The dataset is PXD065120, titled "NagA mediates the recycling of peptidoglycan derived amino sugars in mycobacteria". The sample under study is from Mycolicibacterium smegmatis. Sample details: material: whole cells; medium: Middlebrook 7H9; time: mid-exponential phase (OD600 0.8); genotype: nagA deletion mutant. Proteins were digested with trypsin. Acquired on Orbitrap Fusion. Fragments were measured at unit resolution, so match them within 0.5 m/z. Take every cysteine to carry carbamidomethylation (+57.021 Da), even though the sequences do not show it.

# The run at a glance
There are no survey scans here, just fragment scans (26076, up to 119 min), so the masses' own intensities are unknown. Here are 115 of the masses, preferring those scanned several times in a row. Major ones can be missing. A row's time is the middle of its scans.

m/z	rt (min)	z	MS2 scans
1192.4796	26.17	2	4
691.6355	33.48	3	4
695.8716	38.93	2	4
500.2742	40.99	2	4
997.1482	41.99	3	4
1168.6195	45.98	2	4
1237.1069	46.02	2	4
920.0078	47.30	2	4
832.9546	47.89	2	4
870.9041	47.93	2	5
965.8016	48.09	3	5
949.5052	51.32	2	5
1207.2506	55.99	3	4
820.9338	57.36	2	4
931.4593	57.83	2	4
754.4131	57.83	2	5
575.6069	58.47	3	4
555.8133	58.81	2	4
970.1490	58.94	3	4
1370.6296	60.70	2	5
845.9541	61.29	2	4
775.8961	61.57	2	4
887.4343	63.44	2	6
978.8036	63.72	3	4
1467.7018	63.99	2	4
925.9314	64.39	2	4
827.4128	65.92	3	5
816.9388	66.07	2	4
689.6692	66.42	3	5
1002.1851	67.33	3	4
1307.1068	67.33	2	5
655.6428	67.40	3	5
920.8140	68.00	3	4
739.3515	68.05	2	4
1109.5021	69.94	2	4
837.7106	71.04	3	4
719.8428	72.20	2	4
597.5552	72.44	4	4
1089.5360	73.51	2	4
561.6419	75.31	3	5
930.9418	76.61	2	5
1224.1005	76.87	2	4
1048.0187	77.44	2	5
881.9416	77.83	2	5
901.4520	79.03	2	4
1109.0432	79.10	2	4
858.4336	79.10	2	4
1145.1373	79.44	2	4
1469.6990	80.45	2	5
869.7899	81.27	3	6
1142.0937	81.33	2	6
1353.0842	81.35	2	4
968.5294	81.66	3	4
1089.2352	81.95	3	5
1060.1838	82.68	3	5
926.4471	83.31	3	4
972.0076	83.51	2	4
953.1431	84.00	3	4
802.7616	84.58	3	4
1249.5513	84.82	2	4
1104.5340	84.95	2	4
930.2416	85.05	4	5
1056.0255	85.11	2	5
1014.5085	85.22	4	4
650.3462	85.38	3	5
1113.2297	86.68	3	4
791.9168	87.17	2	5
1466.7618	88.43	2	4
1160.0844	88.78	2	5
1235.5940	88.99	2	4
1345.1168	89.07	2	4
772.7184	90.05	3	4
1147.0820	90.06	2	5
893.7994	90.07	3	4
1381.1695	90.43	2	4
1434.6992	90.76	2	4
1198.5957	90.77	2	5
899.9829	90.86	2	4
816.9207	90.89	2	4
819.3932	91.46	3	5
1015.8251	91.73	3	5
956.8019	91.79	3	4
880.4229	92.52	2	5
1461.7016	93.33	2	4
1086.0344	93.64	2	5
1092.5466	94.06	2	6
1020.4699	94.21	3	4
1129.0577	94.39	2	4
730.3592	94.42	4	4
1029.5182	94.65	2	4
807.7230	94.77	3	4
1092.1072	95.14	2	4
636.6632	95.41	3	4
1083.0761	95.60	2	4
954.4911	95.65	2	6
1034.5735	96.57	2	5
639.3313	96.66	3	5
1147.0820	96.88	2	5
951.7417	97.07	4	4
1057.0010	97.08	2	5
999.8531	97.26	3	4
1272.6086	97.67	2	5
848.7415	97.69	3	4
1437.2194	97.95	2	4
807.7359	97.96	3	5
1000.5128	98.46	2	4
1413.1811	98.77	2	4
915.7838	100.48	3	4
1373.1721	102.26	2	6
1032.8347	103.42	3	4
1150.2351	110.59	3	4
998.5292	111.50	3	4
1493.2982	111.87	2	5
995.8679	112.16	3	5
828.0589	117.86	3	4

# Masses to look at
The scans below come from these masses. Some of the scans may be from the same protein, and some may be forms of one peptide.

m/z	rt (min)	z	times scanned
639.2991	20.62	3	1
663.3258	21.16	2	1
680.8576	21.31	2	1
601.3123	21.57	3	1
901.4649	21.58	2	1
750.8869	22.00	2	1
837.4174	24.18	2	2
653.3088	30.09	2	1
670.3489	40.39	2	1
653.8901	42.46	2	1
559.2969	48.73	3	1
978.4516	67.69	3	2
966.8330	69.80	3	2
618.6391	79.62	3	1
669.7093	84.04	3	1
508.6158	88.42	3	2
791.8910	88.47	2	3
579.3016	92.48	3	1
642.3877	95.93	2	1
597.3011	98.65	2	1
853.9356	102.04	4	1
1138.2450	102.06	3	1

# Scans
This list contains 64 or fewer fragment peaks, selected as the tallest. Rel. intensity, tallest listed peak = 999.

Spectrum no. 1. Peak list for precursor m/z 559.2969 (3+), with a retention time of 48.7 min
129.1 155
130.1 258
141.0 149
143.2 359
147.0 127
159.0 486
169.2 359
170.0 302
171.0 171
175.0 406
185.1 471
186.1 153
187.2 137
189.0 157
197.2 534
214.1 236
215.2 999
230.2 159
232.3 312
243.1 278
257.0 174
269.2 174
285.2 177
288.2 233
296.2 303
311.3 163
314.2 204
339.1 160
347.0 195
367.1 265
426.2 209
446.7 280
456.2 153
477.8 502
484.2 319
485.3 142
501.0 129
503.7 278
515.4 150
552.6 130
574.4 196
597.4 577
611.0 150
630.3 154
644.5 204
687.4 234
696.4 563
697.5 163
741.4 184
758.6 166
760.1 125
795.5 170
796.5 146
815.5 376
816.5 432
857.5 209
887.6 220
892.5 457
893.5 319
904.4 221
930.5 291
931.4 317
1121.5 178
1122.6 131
ID: ELAAAVDNPVVLHDGR
Confidence: 99%
Protein: Histidine ammonia-lyase (hutH, A0QRN7)
Marked peaks:
175.0 y1
232.3 y2
347.0 y3
484.2 y4
597.4 y5
696.4 y6
795.5 y7
892.5 y8
446.7 y8^2
503.7 y9^2
1121.5 y10
611.0 y11^2
243.1 b2
314.2 b3
456.2 b5
214.1 y2-18
296.2 b3-18
367.1 b4-18
215.2 a2
485.3 y4 isotope
697.5 y6 isotope
893.5 y8 isotope
1122.6 y10 isotope

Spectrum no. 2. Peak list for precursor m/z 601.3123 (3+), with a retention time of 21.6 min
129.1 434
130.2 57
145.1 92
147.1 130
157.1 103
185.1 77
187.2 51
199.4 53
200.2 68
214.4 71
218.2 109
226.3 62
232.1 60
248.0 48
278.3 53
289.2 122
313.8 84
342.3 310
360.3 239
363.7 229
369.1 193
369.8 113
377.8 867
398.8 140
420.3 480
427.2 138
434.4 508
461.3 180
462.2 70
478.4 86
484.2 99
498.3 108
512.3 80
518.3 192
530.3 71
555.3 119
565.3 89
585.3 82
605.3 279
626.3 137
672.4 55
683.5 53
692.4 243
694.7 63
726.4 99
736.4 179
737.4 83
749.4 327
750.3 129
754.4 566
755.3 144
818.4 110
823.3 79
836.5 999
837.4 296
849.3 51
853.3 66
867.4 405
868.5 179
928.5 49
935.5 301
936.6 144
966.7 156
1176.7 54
ID: KTMGHAGAIVSGSSGTAAAK
Confidence: 99%
Protein: Succinate--CoA ligase [ADP-forming] subunit alpha (sucD, A0R3M3)
Marked peaks:
147.1 y1
218.2 y2
289.2 y3
145.1 y3^2
360.3 y4
461.3 y5
518.3 y6
605.3 y7
692.4 y8
749.4 y9
836.5 y10
935.5 y11
1176.7 y14
555.3 b5
278.3 b5^2
626.3 b6
313.8 b6^2
683.5 b7
754.4 b8
377.8 b8^2
867.4 b9
434.4 b9^2
966.7 b10
484.2 b10^2
129.1 y1-18
200.2 y2-18
818.4 y10-18
736.4 b8-18
726.4 a8
342.3 b7^2 or y4-18
462.2 y5 isotope
750.3 y9 isotope
755.3 b8 isotope
868.5 b9 isotope
936.6 y11 isotope

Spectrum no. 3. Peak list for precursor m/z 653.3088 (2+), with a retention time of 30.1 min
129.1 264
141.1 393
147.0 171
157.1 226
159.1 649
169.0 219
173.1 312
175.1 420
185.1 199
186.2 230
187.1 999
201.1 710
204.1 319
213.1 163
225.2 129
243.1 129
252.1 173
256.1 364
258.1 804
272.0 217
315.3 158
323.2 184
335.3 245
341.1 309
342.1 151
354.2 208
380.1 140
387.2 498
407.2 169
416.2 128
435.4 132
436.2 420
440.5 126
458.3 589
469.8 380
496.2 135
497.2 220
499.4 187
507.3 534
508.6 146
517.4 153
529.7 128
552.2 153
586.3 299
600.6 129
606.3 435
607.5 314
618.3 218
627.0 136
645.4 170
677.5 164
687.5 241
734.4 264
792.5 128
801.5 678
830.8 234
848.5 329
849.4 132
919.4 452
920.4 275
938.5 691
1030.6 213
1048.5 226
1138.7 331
ID: DAAEANGAVATMGK
Confidence: 99%
Protein: N-carbamoyl-L-amino acid hydrolase (MSMEG_1180, A0QRN4)
Marked peaks:
147.0 y1
204.1 y2
335.3 y3
436.2 y4
507.3 y5
606.3 y6
677.5 y7
734.4 y8
848.5 y9
919.4 y10
1048.5 y11
187.1 b2
258.1 b3
387.2 b4
458.3 b5
129.1 y1-18
186.2 y2-18
169.0 b2-18
159.1 a2
849.4 y9 isotope
920.4 y10 isotope

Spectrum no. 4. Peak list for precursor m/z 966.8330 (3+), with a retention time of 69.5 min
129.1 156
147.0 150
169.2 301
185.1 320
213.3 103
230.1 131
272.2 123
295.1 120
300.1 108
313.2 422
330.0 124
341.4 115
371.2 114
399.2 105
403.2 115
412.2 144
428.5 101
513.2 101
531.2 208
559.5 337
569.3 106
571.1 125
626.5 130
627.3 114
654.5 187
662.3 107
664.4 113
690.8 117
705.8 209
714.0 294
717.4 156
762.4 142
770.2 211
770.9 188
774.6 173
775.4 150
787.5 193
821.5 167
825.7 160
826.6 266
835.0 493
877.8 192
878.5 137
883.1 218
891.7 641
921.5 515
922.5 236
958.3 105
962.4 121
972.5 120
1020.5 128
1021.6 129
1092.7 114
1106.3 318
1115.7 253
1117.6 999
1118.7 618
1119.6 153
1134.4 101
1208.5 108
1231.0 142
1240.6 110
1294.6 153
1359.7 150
ID: AGTTVSHKDKDGNDIELPVFGSVAEAIK
Confidence: 98%
Protein: Succinate--CoA ligase [ADP-forming] subunit alpha (sucD, A0R3M3)
Marked peaks:
147.0 y1
531.2 y5
717.4 y7
774.6 y8
921.5 y9
1020.5 y10
1117.6 y11
559.5 y11^2
1231.0 y12
1359.7 y13
129.1 b2
230.1 b3
654.5 b7
571.1 b11^2
714.0 b14^2
835.0 b16^2
891.7 b17^2
627.3 b18^3
412.2 b5-18
1294.6 b13-17
313.2 y3-18 or b4-18
513.2 b10^2 or y5-18
922.5 y9 isotope
1118.7 y11 isotope

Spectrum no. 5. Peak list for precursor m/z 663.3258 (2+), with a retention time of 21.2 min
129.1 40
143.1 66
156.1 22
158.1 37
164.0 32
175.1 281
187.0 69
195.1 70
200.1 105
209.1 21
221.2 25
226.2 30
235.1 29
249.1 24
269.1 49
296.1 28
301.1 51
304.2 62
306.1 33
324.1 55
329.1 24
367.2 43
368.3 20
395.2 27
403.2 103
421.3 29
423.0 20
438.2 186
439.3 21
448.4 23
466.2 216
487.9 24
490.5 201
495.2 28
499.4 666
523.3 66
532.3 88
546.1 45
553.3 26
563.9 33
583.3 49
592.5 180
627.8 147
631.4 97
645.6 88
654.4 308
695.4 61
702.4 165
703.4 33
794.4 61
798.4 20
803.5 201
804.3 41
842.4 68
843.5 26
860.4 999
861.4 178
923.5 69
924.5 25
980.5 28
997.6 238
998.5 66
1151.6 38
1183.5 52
ID: AAGEHGTAVEVER
Confidence: 99%
Protein: N-carbamoyl-L-amino acid hydrolase (MSMEG_1180, A0QRN4)
Marked peaks:
175.1 y1
304.2 y2
403.2 y3
532.3 y4
631.4 y5
702.4 y6
803.5 y7
860.4 y8
997.6 y9
499.4 y9^2
563.9 y10^2
592.5 y11^2
627.8 y12^2
143.1 b2
200.1 b3
329.1 b4
466.2 b5
523.3 b6
695.4 b8
794.4 b9
923.5 b10
1151.6 b12
158.1 y1-17
842.4 y8-18
980.5 y9-17
490.5 y9-18^2
301.1 a4
438.2 a5
495.2 a6
654.4 parent-18^2
703.4 y6 isotope
804.3 y7 isotope
861.4 y8 isotope
924.5 b10 isotope
998.5 y9 isotope

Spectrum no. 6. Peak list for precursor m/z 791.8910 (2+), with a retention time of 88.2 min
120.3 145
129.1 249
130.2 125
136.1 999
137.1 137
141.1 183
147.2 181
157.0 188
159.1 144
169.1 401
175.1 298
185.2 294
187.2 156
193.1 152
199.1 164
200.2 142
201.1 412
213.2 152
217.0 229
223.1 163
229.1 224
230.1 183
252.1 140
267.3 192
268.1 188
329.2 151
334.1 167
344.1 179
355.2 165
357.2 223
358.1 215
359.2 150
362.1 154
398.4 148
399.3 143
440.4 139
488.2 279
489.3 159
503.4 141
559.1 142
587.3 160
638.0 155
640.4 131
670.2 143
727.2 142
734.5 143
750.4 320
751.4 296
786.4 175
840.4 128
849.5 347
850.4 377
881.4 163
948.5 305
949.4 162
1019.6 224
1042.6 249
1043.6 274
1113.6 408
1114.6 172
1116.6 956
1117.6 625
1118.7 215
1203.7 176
ID: ESYSPAVVFDEALR
Confidence: 99%
Protein: N-carbamoyl-L-amino acid hydrolase (MSMEG_1180, A0QRN4)
Marked peaks:
175.1 y1
488.2 y4
750.4 y6
849.5 y7
948.5 y8
1019.6 y9
1116.6 y10
559.1 y10^2
1203.7 y11
217.0 b2
199.1 b2-18
362.1 b3-18
136.1 imm(Y)
949.4 y8 isotope
1117.6 y10 isotope

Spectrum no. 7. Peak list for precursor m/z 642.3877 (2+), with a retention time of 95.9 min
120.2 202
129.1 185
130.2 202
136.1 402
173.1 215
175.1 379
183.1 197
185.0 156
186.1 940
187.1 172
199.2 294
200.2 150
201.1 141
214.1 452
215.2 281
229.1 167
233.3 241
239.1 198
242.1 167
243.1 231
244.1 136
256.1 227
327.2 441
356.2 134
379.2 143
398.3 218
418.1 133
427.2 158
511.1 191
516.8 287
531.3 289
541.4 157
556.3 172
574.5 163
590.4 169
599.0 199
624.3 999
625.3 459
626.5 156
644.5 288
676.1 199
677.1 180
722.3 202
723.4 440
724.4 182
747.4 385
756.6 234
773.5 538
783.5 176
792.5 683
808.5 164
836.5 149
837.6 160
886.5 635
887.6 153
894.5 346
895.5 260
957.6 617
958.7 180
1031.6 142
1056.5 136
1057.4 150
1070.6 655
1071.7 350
ID: NVLAIEILTAAR
Confidence: 99%
Protein: Histidine ammonia-lyase (hutH, A0QRN7)
Marked peaks:
175.1 y1
418.1 y4
531.3 y5
644.5 y6
773.5 y7
886.5 y8
957.6 y9
1070.6 y10
214.1 b2
327.2 b3
398.3 b4
229.1 y2-17
186.1 a2
887.6 y8 isotope
958.7 y9 isotope
1071.7 y10 isotope

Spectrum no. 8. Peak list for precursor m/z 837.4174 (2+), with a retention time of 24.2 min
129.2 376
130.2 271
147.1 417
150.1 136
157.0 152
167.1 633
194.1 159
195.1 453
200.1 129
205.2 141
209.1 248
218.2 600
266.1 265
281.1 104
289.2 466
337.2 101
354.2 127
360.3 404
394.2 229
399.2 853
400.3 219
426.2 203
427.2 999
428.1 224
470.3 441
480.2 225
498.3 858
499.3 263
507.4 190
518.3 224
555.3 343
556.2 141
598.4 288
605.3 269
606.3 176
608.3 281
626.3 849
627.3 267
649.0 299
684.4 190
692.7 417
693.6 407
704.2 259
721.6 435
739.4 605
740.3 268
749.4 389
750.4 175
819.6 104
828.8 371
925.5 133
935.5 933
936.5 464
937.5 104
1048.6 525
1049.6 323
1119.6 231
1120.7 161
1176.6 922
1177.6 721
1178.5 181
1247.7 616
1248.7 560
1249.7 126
Relative to scan 2, the neutral mass is about 128.09 Da lighter. Shared peaks include scan 2's y2, y3, y4, y6, y7, y9, y11 and y14. Shifted by that mass: that scan's b5 to 427.2 (b4 here), b6 to 498.3 (b5 here), b7 to 555.3 (b6 here), b8 to 626.3 (b7 here), b9 to 739.4 (b8 here).
ID: TMGHAGAIVSGSSGTAAAK
Confidence: 99%
Protein: Succinate--CoA ligase [ADP-forming] subunit alpha (sucD, A0R3M3)
Marked peaks:
147.1 y1
218.2 y2
289.2 y3
360.3 y4
518.3 y6
605.3 y7
749.4 y9
935.5 y11
1048.6 y12
1119.6 y13
1176.6 y14
1247.7 y15
721.6 y17^2
427.2 b4
498.3 b5
555.3 b6
626.3 b7
739.4 b8
925.5 b10
129.2 y1-18
200.1 y2-18
480.2 b5-18
608.3 b7-18
205.2 a2
399.2 a4
470.3 a5
828.8 parent-18^2
428.1 b4 isotope
499.3 b5 isotope
556.2 b6 isotope
627.3 b7 isotope
740.3 b8 isotope
750.4 y9 isotope
936.5 y11 isotope
1049.6 y12 isotope
1120.7 y13 isotope
1177.6 y14 isotope
1248.7 y15 isotope

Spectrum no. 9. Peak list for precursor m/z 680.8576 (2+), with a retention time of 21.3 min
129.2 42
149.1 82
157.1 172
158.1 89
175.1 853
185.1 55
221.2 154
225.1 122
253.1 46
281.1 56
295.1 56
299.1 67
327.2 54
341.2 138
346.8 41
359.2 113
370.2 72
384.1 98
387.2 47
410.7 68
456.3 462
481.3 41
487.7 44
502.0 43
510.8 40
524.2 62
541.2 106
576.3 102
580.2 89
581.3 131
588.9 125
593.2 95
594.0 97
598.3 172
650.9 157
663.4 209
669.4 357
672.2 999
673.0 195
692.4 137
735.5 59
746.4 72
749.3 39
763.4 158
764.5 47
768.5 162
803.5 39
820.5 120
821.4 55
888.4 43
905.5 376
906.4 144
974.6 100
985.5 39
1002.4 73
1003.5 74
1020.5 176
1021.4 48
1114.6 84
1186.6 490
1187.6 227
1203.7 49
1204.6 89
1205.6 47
ID: ALRDHVAGPGPDR
Confidence: 99%
Protein: Histidine ammonia-lyase (hutH, A0QRN7)
Marked peaks:
175.1 y1
387.2 y3
541.2 y5
598.3 y6
669.4 y7
768.5 y8
905.5 y9
1020.5 y10
510.8 y10^2
588.9 y11^2
185.1 b2
341.2 b3
456.3 b4
593.2 b5
692.4 b6
346.8 b6^2
763.4 b7
820.5 b8
410.7 b8^2
974.6 b10
1186.6 b12
594.0 b12^2
370.2 y3-17
524.2 y5-17
581.3 y6-17
888.4 y9-17
1002.4 y10-18
1003.5 y10-17
576.3 b5-17
746.4 b7-17
803.5 b8-17
735.5 a7
157.1 a2 or y1-18
672.2 parent-18^2
764.5 b7 isotope
821.4 b8 isotope
906.4 y9 isotope
1021.4 y10 isotope
1187.6 b12 isotope

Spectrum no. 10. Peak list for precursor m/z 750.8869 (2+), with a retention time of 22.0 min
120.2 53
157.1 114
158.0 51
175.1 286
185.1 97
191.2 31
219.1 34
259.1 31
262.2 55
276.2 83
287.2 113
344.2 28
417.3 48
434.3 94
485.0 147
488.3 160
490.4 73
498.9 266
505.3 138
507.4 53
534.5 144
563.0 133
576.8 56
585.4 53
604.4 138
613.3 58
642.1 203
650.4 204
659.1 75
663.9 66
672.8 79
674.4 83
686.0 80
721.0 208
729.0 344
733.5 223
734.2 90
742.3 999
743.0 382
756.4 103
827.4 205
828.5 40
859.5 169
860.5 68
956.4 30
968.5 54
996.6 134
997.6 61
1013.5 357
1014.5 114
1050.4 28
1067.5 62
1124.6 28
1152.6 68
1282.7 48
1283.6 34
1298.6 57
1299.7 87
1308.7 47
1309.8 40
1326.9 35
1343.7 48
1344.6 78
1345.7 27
ID: LAFRGEANHAGTTR
Confidence: 99%
Protein: N-carbamoyl-L-amino acid hydrolase (MSMEG_1180, A0QRN4)
Marked peaks:
175.1 y1
276.2 y2
434.3 y4
505.3 y5
756.4 y7
827.4 y8
956.4 y9
1013.5 y10
507.4 y10^2
585.4 y11^2
659.1 y12^2
185.1 b2
488.3 b4
674.4 b6
859.5 b8
996.6 b9
1067.5 b10
534.5 b10^2
1124.6 b11
563.0 b11^2
613.3 b12^2
259.1 y2-17
417.3 y4-17
1152.6 y11-17
1299.7 y12-17
1308.7 b13-18
968.5 a9
157.1 y1-18 or a2
742.3 parent-18^2
120.2 imm(F)
828.5 y8 isotope
860.5 b8 isotope
997.6 b9 isotope
1014.5 y10 isotope

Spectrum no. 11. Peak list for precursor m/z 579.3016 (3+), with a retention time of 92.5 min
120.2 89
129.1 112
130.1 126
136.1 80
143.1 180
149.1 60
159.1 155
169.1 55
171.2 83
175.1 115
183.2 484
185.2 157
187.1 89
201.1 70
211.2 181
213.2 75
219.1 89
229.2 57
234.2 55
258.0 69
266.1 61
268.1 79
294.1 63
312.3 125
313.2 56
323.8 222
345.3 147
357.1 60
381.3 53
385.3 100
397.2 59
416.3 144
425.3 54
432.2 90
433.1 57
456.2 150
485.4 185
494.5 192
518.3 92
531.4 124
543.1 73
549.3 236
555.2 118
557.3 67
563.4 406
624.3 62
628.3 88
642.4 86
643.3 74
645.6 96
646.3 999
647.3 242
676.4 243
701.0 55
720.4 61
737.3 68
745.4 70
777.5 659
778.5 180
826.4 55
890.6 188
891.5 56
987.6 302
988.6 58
ID: ETGADVSIAFVPPAFSK
Confidence: 90%
Protein: Succinate--CoA ligase [ADP-forming] subunit alpha (sucD, A0R3M3)
Marked peaks:
234.2 y2
381.3 y3
549.3 y5
646.3 y6
323.8 y6^2
745.4 y7
129.1 y1-18
130.1 y1-17
628.3 y6-18
456.2 b5-18
555.2 b6-18
642.4 b7-18
826.4 b9-18
120.2 imm(F)
647.3 y6 isotope

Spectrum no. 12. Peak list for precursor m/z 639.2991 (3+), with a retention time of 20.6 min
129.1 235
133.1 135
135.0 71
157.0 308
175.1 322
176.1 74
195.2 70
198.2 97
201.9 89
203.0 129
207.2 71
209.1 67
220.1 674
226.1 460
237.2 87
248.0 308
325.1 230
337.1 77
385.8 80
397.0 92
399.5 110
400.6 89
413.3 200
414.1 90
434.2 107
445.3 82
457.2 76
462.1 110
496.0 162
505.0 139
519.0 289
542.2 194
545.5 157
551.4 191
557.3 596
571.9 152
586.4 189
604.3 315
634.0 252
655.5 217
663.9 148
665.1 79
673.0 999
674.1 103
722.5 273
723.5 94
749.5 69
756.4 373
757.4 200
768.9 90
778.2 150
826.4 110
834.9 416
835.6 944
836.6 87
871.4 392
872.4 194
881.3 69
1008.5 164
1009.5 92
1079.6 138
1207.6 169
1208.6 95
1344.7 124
ID: CSPQVHGAAHDTLEHTR
Confidence: 99%
Protein: Histidine ammonia-lyase (hutH, A0QRN7)
Marked peaks:
175.1 y1
413.3 y3
207.2 y3^2
542.2 y4
655.5 y5
756.4 y6
871.4 y7
1008.5 y8
505.0 y8^2
337.1 y8^3
1079.6 y9
1207.6 y11
604.3 y11^2
1344.7 y12
673.0 y12^2
722.5 y13^2
834.9 y15^2
557.3 y15^3
248.0 b2
663.9 y12-18^2
571.9 b11-18^2
133.1 a1
220.1 a2
757.4 y6 isotope
872.4 y7 isotope
1009.5 y8 isotope
1208.6 y11 isotope

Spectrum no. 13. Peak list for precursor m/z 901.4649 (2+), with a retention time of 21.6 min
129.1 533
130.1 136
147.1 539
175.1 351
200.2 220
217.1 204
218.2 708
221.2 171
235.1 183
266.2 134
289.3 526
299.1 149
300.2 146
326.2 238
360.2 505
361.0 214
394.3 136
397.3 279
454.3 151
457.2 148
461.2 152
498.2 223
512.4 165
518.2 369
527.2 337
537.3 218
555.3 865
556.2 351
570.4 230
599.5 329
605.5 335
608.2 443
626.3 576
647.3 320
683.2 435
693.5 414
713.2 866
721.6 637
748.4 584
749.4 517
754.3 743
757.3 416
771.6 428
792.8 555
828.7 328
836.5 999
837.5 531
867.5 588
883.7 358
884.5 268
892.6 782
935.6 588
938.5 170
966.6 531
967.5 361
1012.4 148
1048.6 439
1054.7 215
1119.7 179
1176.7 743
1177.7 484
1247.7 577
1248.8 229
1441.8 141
The same neutral mass as scan 2, at another charge and at about the same time. Shared peaks include scan 2's y3, y4, y5, y6, y7, y10, y11 and y14.
ID: KTMGHAGAIVSGSSGTAAAK
Confidence: 99%
Protein: Succinate--CoA ligase [ADP-forming] subunit alpha (sucD, A0R3M3)
Marked peaks:
147.1 y1
218.2 y2
289.3 y3
360.2 y4
461.2 y5
518.2 y6
605.5 y7
836.5 y10
935.6 y11
1048.6 y12
1119.7 y13
1176.7 y14
1247.7 y15
1441.8 y17
721.6 y17^2
555.3 b5
626.3 b6
754.3 b8
867.5 b9
966.6 b10
599.5 b13^2
129.1 y1-18
200.2 y2-18
537.3 b5-18
892.6 parent-18^2
556.2 b5 isotope
837.5 y10 isotope
967.5 b10 isotope
1177.7 y14 isotope
1248.8 y15 isotope

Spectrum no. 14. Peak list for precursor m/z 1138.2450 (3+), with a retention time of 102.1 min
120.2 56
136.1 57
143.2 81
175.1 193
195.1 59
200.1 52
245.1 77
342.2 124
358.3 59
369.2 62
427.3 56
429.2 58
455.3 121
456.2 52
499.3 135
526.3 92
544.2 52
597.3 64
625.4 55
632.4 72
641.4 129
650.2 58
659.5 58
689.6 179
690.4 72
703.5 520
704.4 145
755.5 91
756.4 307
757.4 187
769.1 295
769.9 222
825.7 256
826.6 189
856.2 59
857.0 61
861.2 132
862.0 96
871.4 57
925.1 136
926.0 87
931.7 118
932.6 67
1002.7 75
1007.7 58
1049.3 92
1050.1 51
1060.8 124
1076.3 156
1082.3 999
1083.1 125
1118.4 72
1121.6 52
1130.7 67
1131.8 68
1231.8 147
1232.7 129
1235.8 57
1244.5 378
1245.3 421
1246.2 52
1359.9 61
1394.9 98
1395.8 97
ID: GLPPFLADDPGVDSGHMIAQYTQASIVSELKR
Confidence: 90%
Protein: Histidine ammonia-lyase (hutH, A0QRN7)
Marked peaks:
175.1 y1
632.4 y5
931.7 y8
1002.7 y9
1130.7 y10
1231.8 y11
1244.5 y23^2
1049.3 y29^3
625.4 b6
1007.7 y18-18^2
143.2 a2
1394.9 y12 or y26^2
120.2 imm(F)
136.1 imm(Y)
932.6 y8 isotope
1232.7 y11 isotope

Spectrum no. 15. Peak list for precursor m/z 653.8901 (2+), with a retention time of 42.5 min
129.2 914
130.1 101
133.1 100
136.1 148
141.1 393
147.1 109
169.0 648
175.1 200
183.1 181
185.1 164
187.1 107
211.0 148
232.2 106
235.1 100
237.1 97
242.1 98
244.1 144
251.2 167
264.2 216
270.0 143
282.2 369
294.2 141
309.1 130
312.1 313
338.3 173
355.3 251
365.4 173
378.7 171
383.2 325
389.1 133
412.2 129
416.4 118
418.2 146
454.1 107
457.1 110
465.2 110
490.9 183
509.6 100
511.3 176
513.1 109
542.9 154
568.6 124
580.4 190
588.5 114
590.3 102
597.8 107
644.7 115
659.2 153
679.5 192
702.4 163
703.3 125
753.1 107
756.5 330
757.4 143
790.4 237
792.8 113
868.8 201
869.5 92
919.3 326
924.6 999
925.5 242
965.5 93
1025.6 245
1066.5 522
ID: APLTPAPATAAVVK
Confidence: 99%
Protein: Histidine ammonia-lyase (hutH, A0QRN7)
Marked peaks:
147.1 y1
416.4 y4
588.5 y6
756.5 y8
378.7 y8^2
924.6 y10
1025.6 y11
169.0 b2
282.2 b3
383.2 b4
129.2 y1-18
264.2 b3-18
141.1 a2
355.3 a4
757.4 y8 isotope
925.5 y10 isotope

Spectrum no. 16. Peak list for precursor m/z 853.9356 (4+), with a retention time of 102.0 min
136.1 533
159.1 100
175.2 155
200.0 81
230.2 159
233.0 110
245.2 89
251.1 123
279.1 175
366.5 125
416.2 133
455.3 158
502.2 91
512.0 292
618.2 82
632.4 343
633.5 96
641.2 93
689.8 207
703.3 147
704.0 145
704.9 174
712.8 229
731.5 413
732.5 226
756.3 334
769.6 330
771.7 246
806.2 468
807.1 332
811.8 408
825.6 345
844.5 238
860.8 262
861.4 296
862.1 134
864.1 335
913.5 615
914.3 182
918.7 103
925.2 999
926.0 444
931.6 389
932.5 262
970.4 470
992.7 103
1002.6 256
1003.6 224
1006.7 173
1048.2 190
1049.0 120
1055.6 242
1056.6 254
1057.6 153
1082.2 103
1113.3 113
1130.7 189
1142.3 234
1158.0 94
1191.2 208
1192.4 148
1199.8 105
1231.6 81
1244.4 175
The same neutral mass as scan 14, at another charge and at about the same time. Shared peaks include scan 14's y1, y5, y8, y9, y10, y11 and y23^2.
ID: GLPPFLADDPGVDSGHMIAQYTQASIVSELKR
Confidence: 90%
Protein: Histidine ammonia-lyase (hutH, A0QRN7)
Marked peaks:
175.2 y1
416.2 y3
632.4 y5
731.5 y6
844.5 y7
931.6 y8
1002.6 y9
1130.7 y10
1231.6 y11
1244.4 y23^2
1142.3 b22^2
136.1 imm(Y)
633.5 y5 isotope
732.5 y6 isotope
932.5 y8 isotope

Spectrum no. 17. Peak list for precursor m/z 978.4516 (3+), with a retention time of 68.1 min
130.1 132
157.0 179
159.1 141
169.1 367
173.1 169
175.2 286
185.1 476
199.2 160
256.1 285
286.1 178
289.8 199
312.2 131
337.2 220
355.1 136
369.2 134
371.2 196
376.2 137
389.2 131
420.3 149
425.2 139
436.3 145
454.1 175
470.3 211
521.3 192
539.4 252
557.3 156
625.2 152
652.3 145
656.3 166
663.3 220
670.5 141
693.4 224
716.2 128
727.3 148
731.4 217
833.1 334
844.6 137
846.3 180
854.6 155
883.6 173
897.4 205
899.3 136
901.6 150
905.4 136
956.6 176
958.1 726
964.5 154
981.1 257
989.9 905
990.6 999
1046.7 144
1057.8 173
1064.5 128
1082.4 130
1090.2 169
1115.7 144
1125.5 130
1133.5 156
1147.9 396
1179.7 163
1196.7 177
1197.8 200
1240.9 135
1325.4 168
ID: LATPASVDSIPSSAMQEDHVSM(+15.99)GWSSAR
Confidence: 98%
Protein: Histidine ammonia-lyase (hutH, A0QRN7)
Marked peaks:
175.2 y1
420.3 y4
663.3 y6
897.4 y8
1133.5 y10
854.6 y15^2
989.9 y18^2
1046.7 y19^2
1090.2 y20^2
1147.9 y21^2
883.6 y25^3
185.1 b2
286.1 b3
436.3 b5-18
159.1 imm(W)

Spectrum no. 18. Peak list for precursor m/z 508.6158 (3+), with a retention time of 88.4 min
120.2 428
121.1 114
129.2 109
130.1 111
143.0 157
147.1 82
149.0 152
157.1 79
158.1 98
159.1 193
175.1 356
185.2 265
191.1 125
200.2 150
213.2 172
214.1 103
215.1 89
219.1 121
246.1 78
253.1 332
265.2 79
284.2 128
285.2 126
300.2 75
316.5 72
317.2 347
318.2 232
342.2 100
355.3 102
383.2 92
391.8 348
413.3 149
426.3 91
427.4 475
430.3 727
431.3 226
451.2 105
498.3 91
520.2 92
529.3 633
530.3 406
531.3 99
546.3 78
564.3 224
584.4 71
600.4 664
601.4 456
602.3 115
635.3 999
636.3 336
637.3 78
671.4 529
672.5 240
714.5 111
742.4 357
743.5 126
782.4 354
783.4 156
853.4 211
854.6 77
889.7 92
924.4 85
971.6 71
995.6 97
ID: HDPTLAFAAAVLAAR
Confidence: 99%
Protein: N-carbamoyl-L-amino acid hydrolase (MSMEG_1180, A0QRN4)
Marked peaks:
175.1 y1
246.1 y2
317.2 y3
430.3 y4
529.3 y5
265.2 y5^2
600.4 y6
671.4 y7
742.4 y8
889.7 y9
253.1 b2
451.2 b4
564.3 b5
635.3 b6
782.4 b7
391.8 b7^2
853.4 b8
427.4 b8^2
924.4 b9
995.6 b10
498.3 b10^2
157.1 y1-18
158.1 y1-17
300.2 y3-17
413.3 y4-17
546.3 b5-18
120.2 imm(F)
431.3 y4 isotope
636.3 b6 isotope
672.5 y7 isotope
743.5 y8 isotope
783.4 b7 isotope
854.6 b8 isotope

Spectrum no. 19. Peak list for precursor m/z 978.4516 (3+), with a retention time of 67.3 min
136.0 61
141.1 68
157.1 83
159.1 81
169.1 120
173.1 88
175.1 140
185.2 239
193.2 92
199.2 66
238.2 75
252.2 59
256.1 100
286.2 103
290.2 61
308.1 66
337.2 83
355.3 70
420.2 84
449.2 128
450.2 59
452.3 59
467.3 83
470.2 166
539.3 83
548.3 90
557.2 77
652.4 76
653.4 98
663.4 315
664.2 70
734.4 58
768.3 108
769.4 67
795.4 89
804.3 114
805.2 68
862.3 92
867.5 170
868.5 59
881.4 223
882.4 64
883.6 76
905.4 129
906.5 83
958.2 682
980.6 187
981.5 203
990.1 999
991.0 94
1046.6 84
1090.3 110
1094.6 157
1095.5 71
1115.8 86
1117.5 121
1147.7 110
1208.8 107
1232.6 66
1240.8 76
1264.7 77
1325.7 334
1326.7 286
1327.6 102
The same precursor as scan 17. A modification may sit on another residue here, which would move the fragments between the two sites. Recurring here: that scan's y1, y4, y6, y18^2, y19^2, y20^2, y21^2 and y25^3.
ID: LATPASVDSIPSSAM(+15.99)QEDHVSMGWSSAR
Confidence: 99%
Protein: Histidine ammonia-lyase (hutH, A0QRN7)
Marked peaks:
175.1 y1
420.2 y4
663.4 y6
881.4 y8
980.6 y9
1117.5 y10
1232.6 y11
990.1 y18^2
1046.6 y19^2
1090.3 y20^2
1147.7 y21^2
1240.8 y23^2
883.6 y25^3
185.2 b2
286.2 b3
355.3 a4
157.1 y1-18 or a2
159.1 imm(W)
664.2 y6 isotope
882.4 y8 isotope

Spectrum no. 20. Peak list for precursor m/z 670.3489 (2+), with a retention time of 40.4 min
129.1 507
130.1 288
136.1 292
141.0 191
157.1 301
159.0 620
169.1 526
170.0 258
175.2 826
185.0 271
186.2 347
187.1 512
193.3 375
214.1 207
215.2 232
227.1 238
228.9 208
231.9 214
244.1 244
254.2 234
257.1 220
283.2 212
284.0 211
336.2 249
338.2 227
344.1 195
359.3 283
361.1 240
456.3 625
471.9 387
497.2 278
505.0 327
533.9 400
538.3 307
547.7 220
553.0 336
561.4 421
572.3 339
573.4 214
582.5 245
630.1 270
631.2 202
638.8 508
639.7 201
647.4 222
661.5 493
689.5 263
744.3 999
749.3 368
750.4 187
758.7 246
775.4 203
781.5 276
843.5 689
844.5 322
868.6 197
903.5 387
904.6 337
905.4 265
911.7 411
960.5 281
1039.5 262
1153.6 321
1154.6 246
ID: WGGPVVTAPHYR
Confidence: 99%
Protein: Allophanate hydrolase (atzF, A0QUF4)
Marked peaks:
175.2 y1
338.2 y2
572.3 y4
744.3 y6
843.5 y7
471.9 y8^2
1039.5 y9
1153.6 y11
244.1 b2
497.2 b5
157.1 y1-18
283.2 b3-18
661.5 parent-18^2
136.1 imm(Y)
844.5 y7 isotope
1154.6 y11 isotope

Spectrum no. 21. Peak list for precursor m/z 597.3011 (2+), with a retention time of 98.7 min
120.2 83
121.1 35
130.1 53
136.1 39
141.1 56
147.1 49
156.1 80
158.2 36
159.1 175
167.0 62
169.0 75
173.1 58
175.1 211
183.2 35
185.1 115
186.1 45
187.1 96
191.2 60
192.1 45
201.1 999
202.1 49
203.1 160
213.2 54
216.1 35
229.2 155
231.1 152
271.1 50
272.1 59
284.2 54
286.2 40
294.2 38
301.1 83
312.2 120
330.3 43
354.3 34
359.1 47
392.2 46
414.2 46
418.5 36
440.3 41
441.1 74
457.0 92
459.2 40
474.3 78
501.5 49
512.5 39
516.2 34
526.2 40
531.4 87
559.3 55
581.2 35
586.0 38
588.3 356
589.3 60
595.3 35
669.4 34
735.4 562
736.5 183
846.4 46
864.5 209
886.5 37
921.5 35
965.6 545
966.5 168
ID: DITEFGGWLR
Confidence: 99%
Protein: Allophanate hydrolase (atzF, A0QUF4)
Marked peaks:
175.1 y1
474.3 y3
531.4 y4
735.4 y6
864.5 y7
965.6 y8
229.2 b2
330.3 b3
459.2 b4
158.2 y1-17
846.4 y7-18
312.2 b3-18
441.1 b4-18
201.1 a2
120.2 imm(F)
159.1 imm(W)
736.5 y6 isotope
966.5 y8 isotope

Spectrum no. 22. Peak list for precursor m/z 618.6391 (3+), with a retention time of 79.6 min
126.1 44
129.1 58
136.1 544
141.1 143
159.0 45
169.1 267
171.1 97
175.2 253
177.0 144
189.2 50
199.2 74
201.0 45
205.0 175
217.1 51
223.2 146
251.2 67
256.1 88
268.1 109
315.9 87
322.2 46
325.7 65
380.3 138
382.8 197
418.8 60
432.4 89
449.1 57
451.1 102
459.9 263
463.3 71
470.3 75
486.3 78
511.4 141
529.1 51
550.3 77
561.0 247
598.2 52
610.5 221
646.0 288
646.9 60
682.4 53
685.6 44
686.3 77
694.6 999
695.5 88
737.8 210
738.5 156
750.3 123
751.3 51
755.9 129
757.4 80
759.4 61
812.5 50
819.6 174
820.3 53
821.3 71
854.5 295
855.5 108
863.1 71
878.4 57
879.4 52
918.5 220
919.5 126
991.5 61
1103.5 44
Relative to scan 6, this peptide measures about 271.13 Da heavier. Recurring here: scan 6's b2 and y1. Moved by the same mass, divided by the ion's charge: that scan's y4 to 759.4 (y6 here), y10^2 to 694.6 (y12^2 here).
ID: ESYSPAVVFDEALRDR
Confidence: 99%
Protein: N-carbamoyl-L-amino acid hydrolase (MSMEG_1180, A0QRN4)
Marked peaks:
175.2 y1
315.9 y5^2
759.4 y6
511.4 y8^2
561.0 y9^2
610.5 y10^2
646.0 y11^2
694.6 y12^2
737.8 y13^2
819.6 y14^2
863.1 y15^2
217.1 b2
1103.5 y9-17
199.2 b2-18
449.1 b4-18
189.2 a2
380.3 b3 or y6^2
136.1 imm(Y)

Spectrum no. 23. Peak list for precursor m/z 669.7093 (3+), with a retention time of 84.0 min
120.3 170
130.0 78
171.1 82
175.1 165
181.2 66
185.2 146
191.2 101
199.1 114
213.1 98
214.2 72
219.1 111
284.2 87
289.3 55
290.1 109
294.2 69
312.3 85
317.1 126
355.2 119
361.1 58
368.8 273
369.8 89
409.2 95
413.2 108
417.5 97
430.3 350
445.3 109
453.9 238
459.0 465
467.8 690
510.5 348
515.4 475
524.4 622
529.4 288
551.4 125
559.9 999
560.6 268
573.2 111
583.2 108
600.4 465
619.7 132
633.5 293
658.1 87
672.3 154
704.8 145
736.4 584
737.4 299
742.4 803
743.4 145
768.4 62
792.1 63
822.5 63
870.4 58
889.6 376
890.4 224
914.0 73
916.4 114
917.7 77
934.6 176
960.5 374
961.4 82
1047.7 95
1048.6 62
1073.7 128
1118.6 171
Relative to scan 18, the neutral mass is about 483.28 Da heavier. Shared peaks include scan 18's y1, y3, y4, y5, y6, y8 and y9. Shifted by that mass, divided by the ion's charge: scan 18's b2 to 736.4 (b6 here), b4 to 934.6 (b8 here), b6 to 1118.6 (b10 here), b7^2 to 633.5 (b11^2 here).
ID: LVDRHDPTLAFAAAVLAAR
Confidence: 99%
Protein: N-carbamoyl-L-amino acid hydrolase (MSMEG_1180, A0QRN4)
Marked peaks:
175.1 y1
317.1 y3
430.3 y4
529.4 y5
600.4 y6
742.4 y8
889.6 y9
445.3 y9^2
960.5 y10
1073.7 y11
213.1 b2
736.4 b6
368.8 b6^2
417.5 b7^2
934.6 b8
467.8 b8^2
524.4 b9^2
1118.6 b10
559.9 b10^2
633.5 b11^2
704.8 b13^2
413.2 y4-17
916.4 b8-18
515.4 b9-18^2
185.2 a2
737.4 b6 isotope
743.4 y8 isotope
961.4 y10 isotope

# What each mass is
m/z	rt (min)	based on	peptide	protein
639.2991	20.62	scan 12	CSPQVHGAAHDTLEHTR	hutH
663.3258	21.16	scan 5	AAGEHGTAVEVER	N-carbamoyl-L-amino acid hydrolase (A0QRN4)
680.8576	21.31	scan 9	ALRDHVAGPGPDR	hutH
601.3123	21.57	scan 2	KTMGHAGAIVSGSSGTAAAK	sucD
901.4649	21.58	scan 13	KTMGHAGAIVSGSSGTAAAK	sucD
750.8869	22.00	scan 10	LAFRGEANHAGTTR	N-carbamoyl-L-amino acid hydrolase (A0QRN4)
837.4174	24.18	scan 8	TMGHAGAIVSGSSGTAAAK	sucD
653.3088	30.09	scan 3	DAAEANGAVATMGK	N-carbamoyl-L-amino acid hydrolase (A0QRN4)
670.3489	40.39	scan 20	WGGPVVTAPHYR	atzF
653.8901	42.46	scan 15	APLTPAPATAAVVK	hutH
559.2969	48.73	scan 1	ELAAAVDNPVVLHDGR	hutH
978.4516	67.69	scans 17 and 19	LATPASVDSIPSSAM(+15.99)QEDHVSMGWSSAR	hutH
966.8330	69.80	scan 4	AGTTVSHKDKDGNDIELPVFGSVAEAIK	sucD
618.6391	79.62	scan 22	ESYSPAVVFDEALRDR	N-carbamoyl-L-amino acid hydrolase (A0QRN4)
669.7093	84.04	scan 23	LVDRHDPTLAFAAAVLAAR	N-carbamoyl-L-amino acid hydrolase (A0QRN4)
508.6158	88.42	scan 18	HDPTLAFAAAVLAAR	N-carbamoyl-L-amino acid hydrolase (A0QRN4)
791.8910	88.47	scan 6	ESYSPAVVFDEALR	N-carbamoyl-L-amino acid hydrolase (A0QRN4)
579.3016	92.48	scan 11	ETGADVSIAFVPPAFSK	sucD
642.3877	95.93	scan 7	NVLAIEILTAAR	hutH
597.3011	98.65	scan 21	DITEFGGWLR	atzF
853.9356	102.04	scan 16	GLPPFLADDPGVDSGHMIAQYTQASIVSELKR	hutH
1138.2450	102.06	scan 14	GLPPFLADDPGVDSGHMIAQYTQASIVSELKR	hutH

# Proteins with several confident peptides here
- Scans 1, 7, 9, 12, 14, 15, 16, 17 and 19: 7 peptides of Histidine ammonia-lyase (hutH, A0QRN7). These scans cover residues 289-305, 311-326, 371-430, 441-452 and 458-484 of its 514 residues.
- Scans 2, 4, 8, 11 and 13: 4 peptides of Succinate--CoA ligase [ADP-forming] subunit alpha (sucD, A0R3M3). These scans cover residues 44-88 and 252-271 of its 300 residues.
- Scans 3, 5, 6, 10, 18, 22 and 23: 7 peptides of N-carbamoyl-L-amino acid hydrolase (MSMEG_1180, A0QRN4). These scans cover residues 218-264 and 307-335 of its 404 residues.
- Scans 20 and 21: 2 peptides of Allophanate hydrolase (atzF, A0QUF4). These scans cover residues 454-465 and 539-548 of its 556 residues.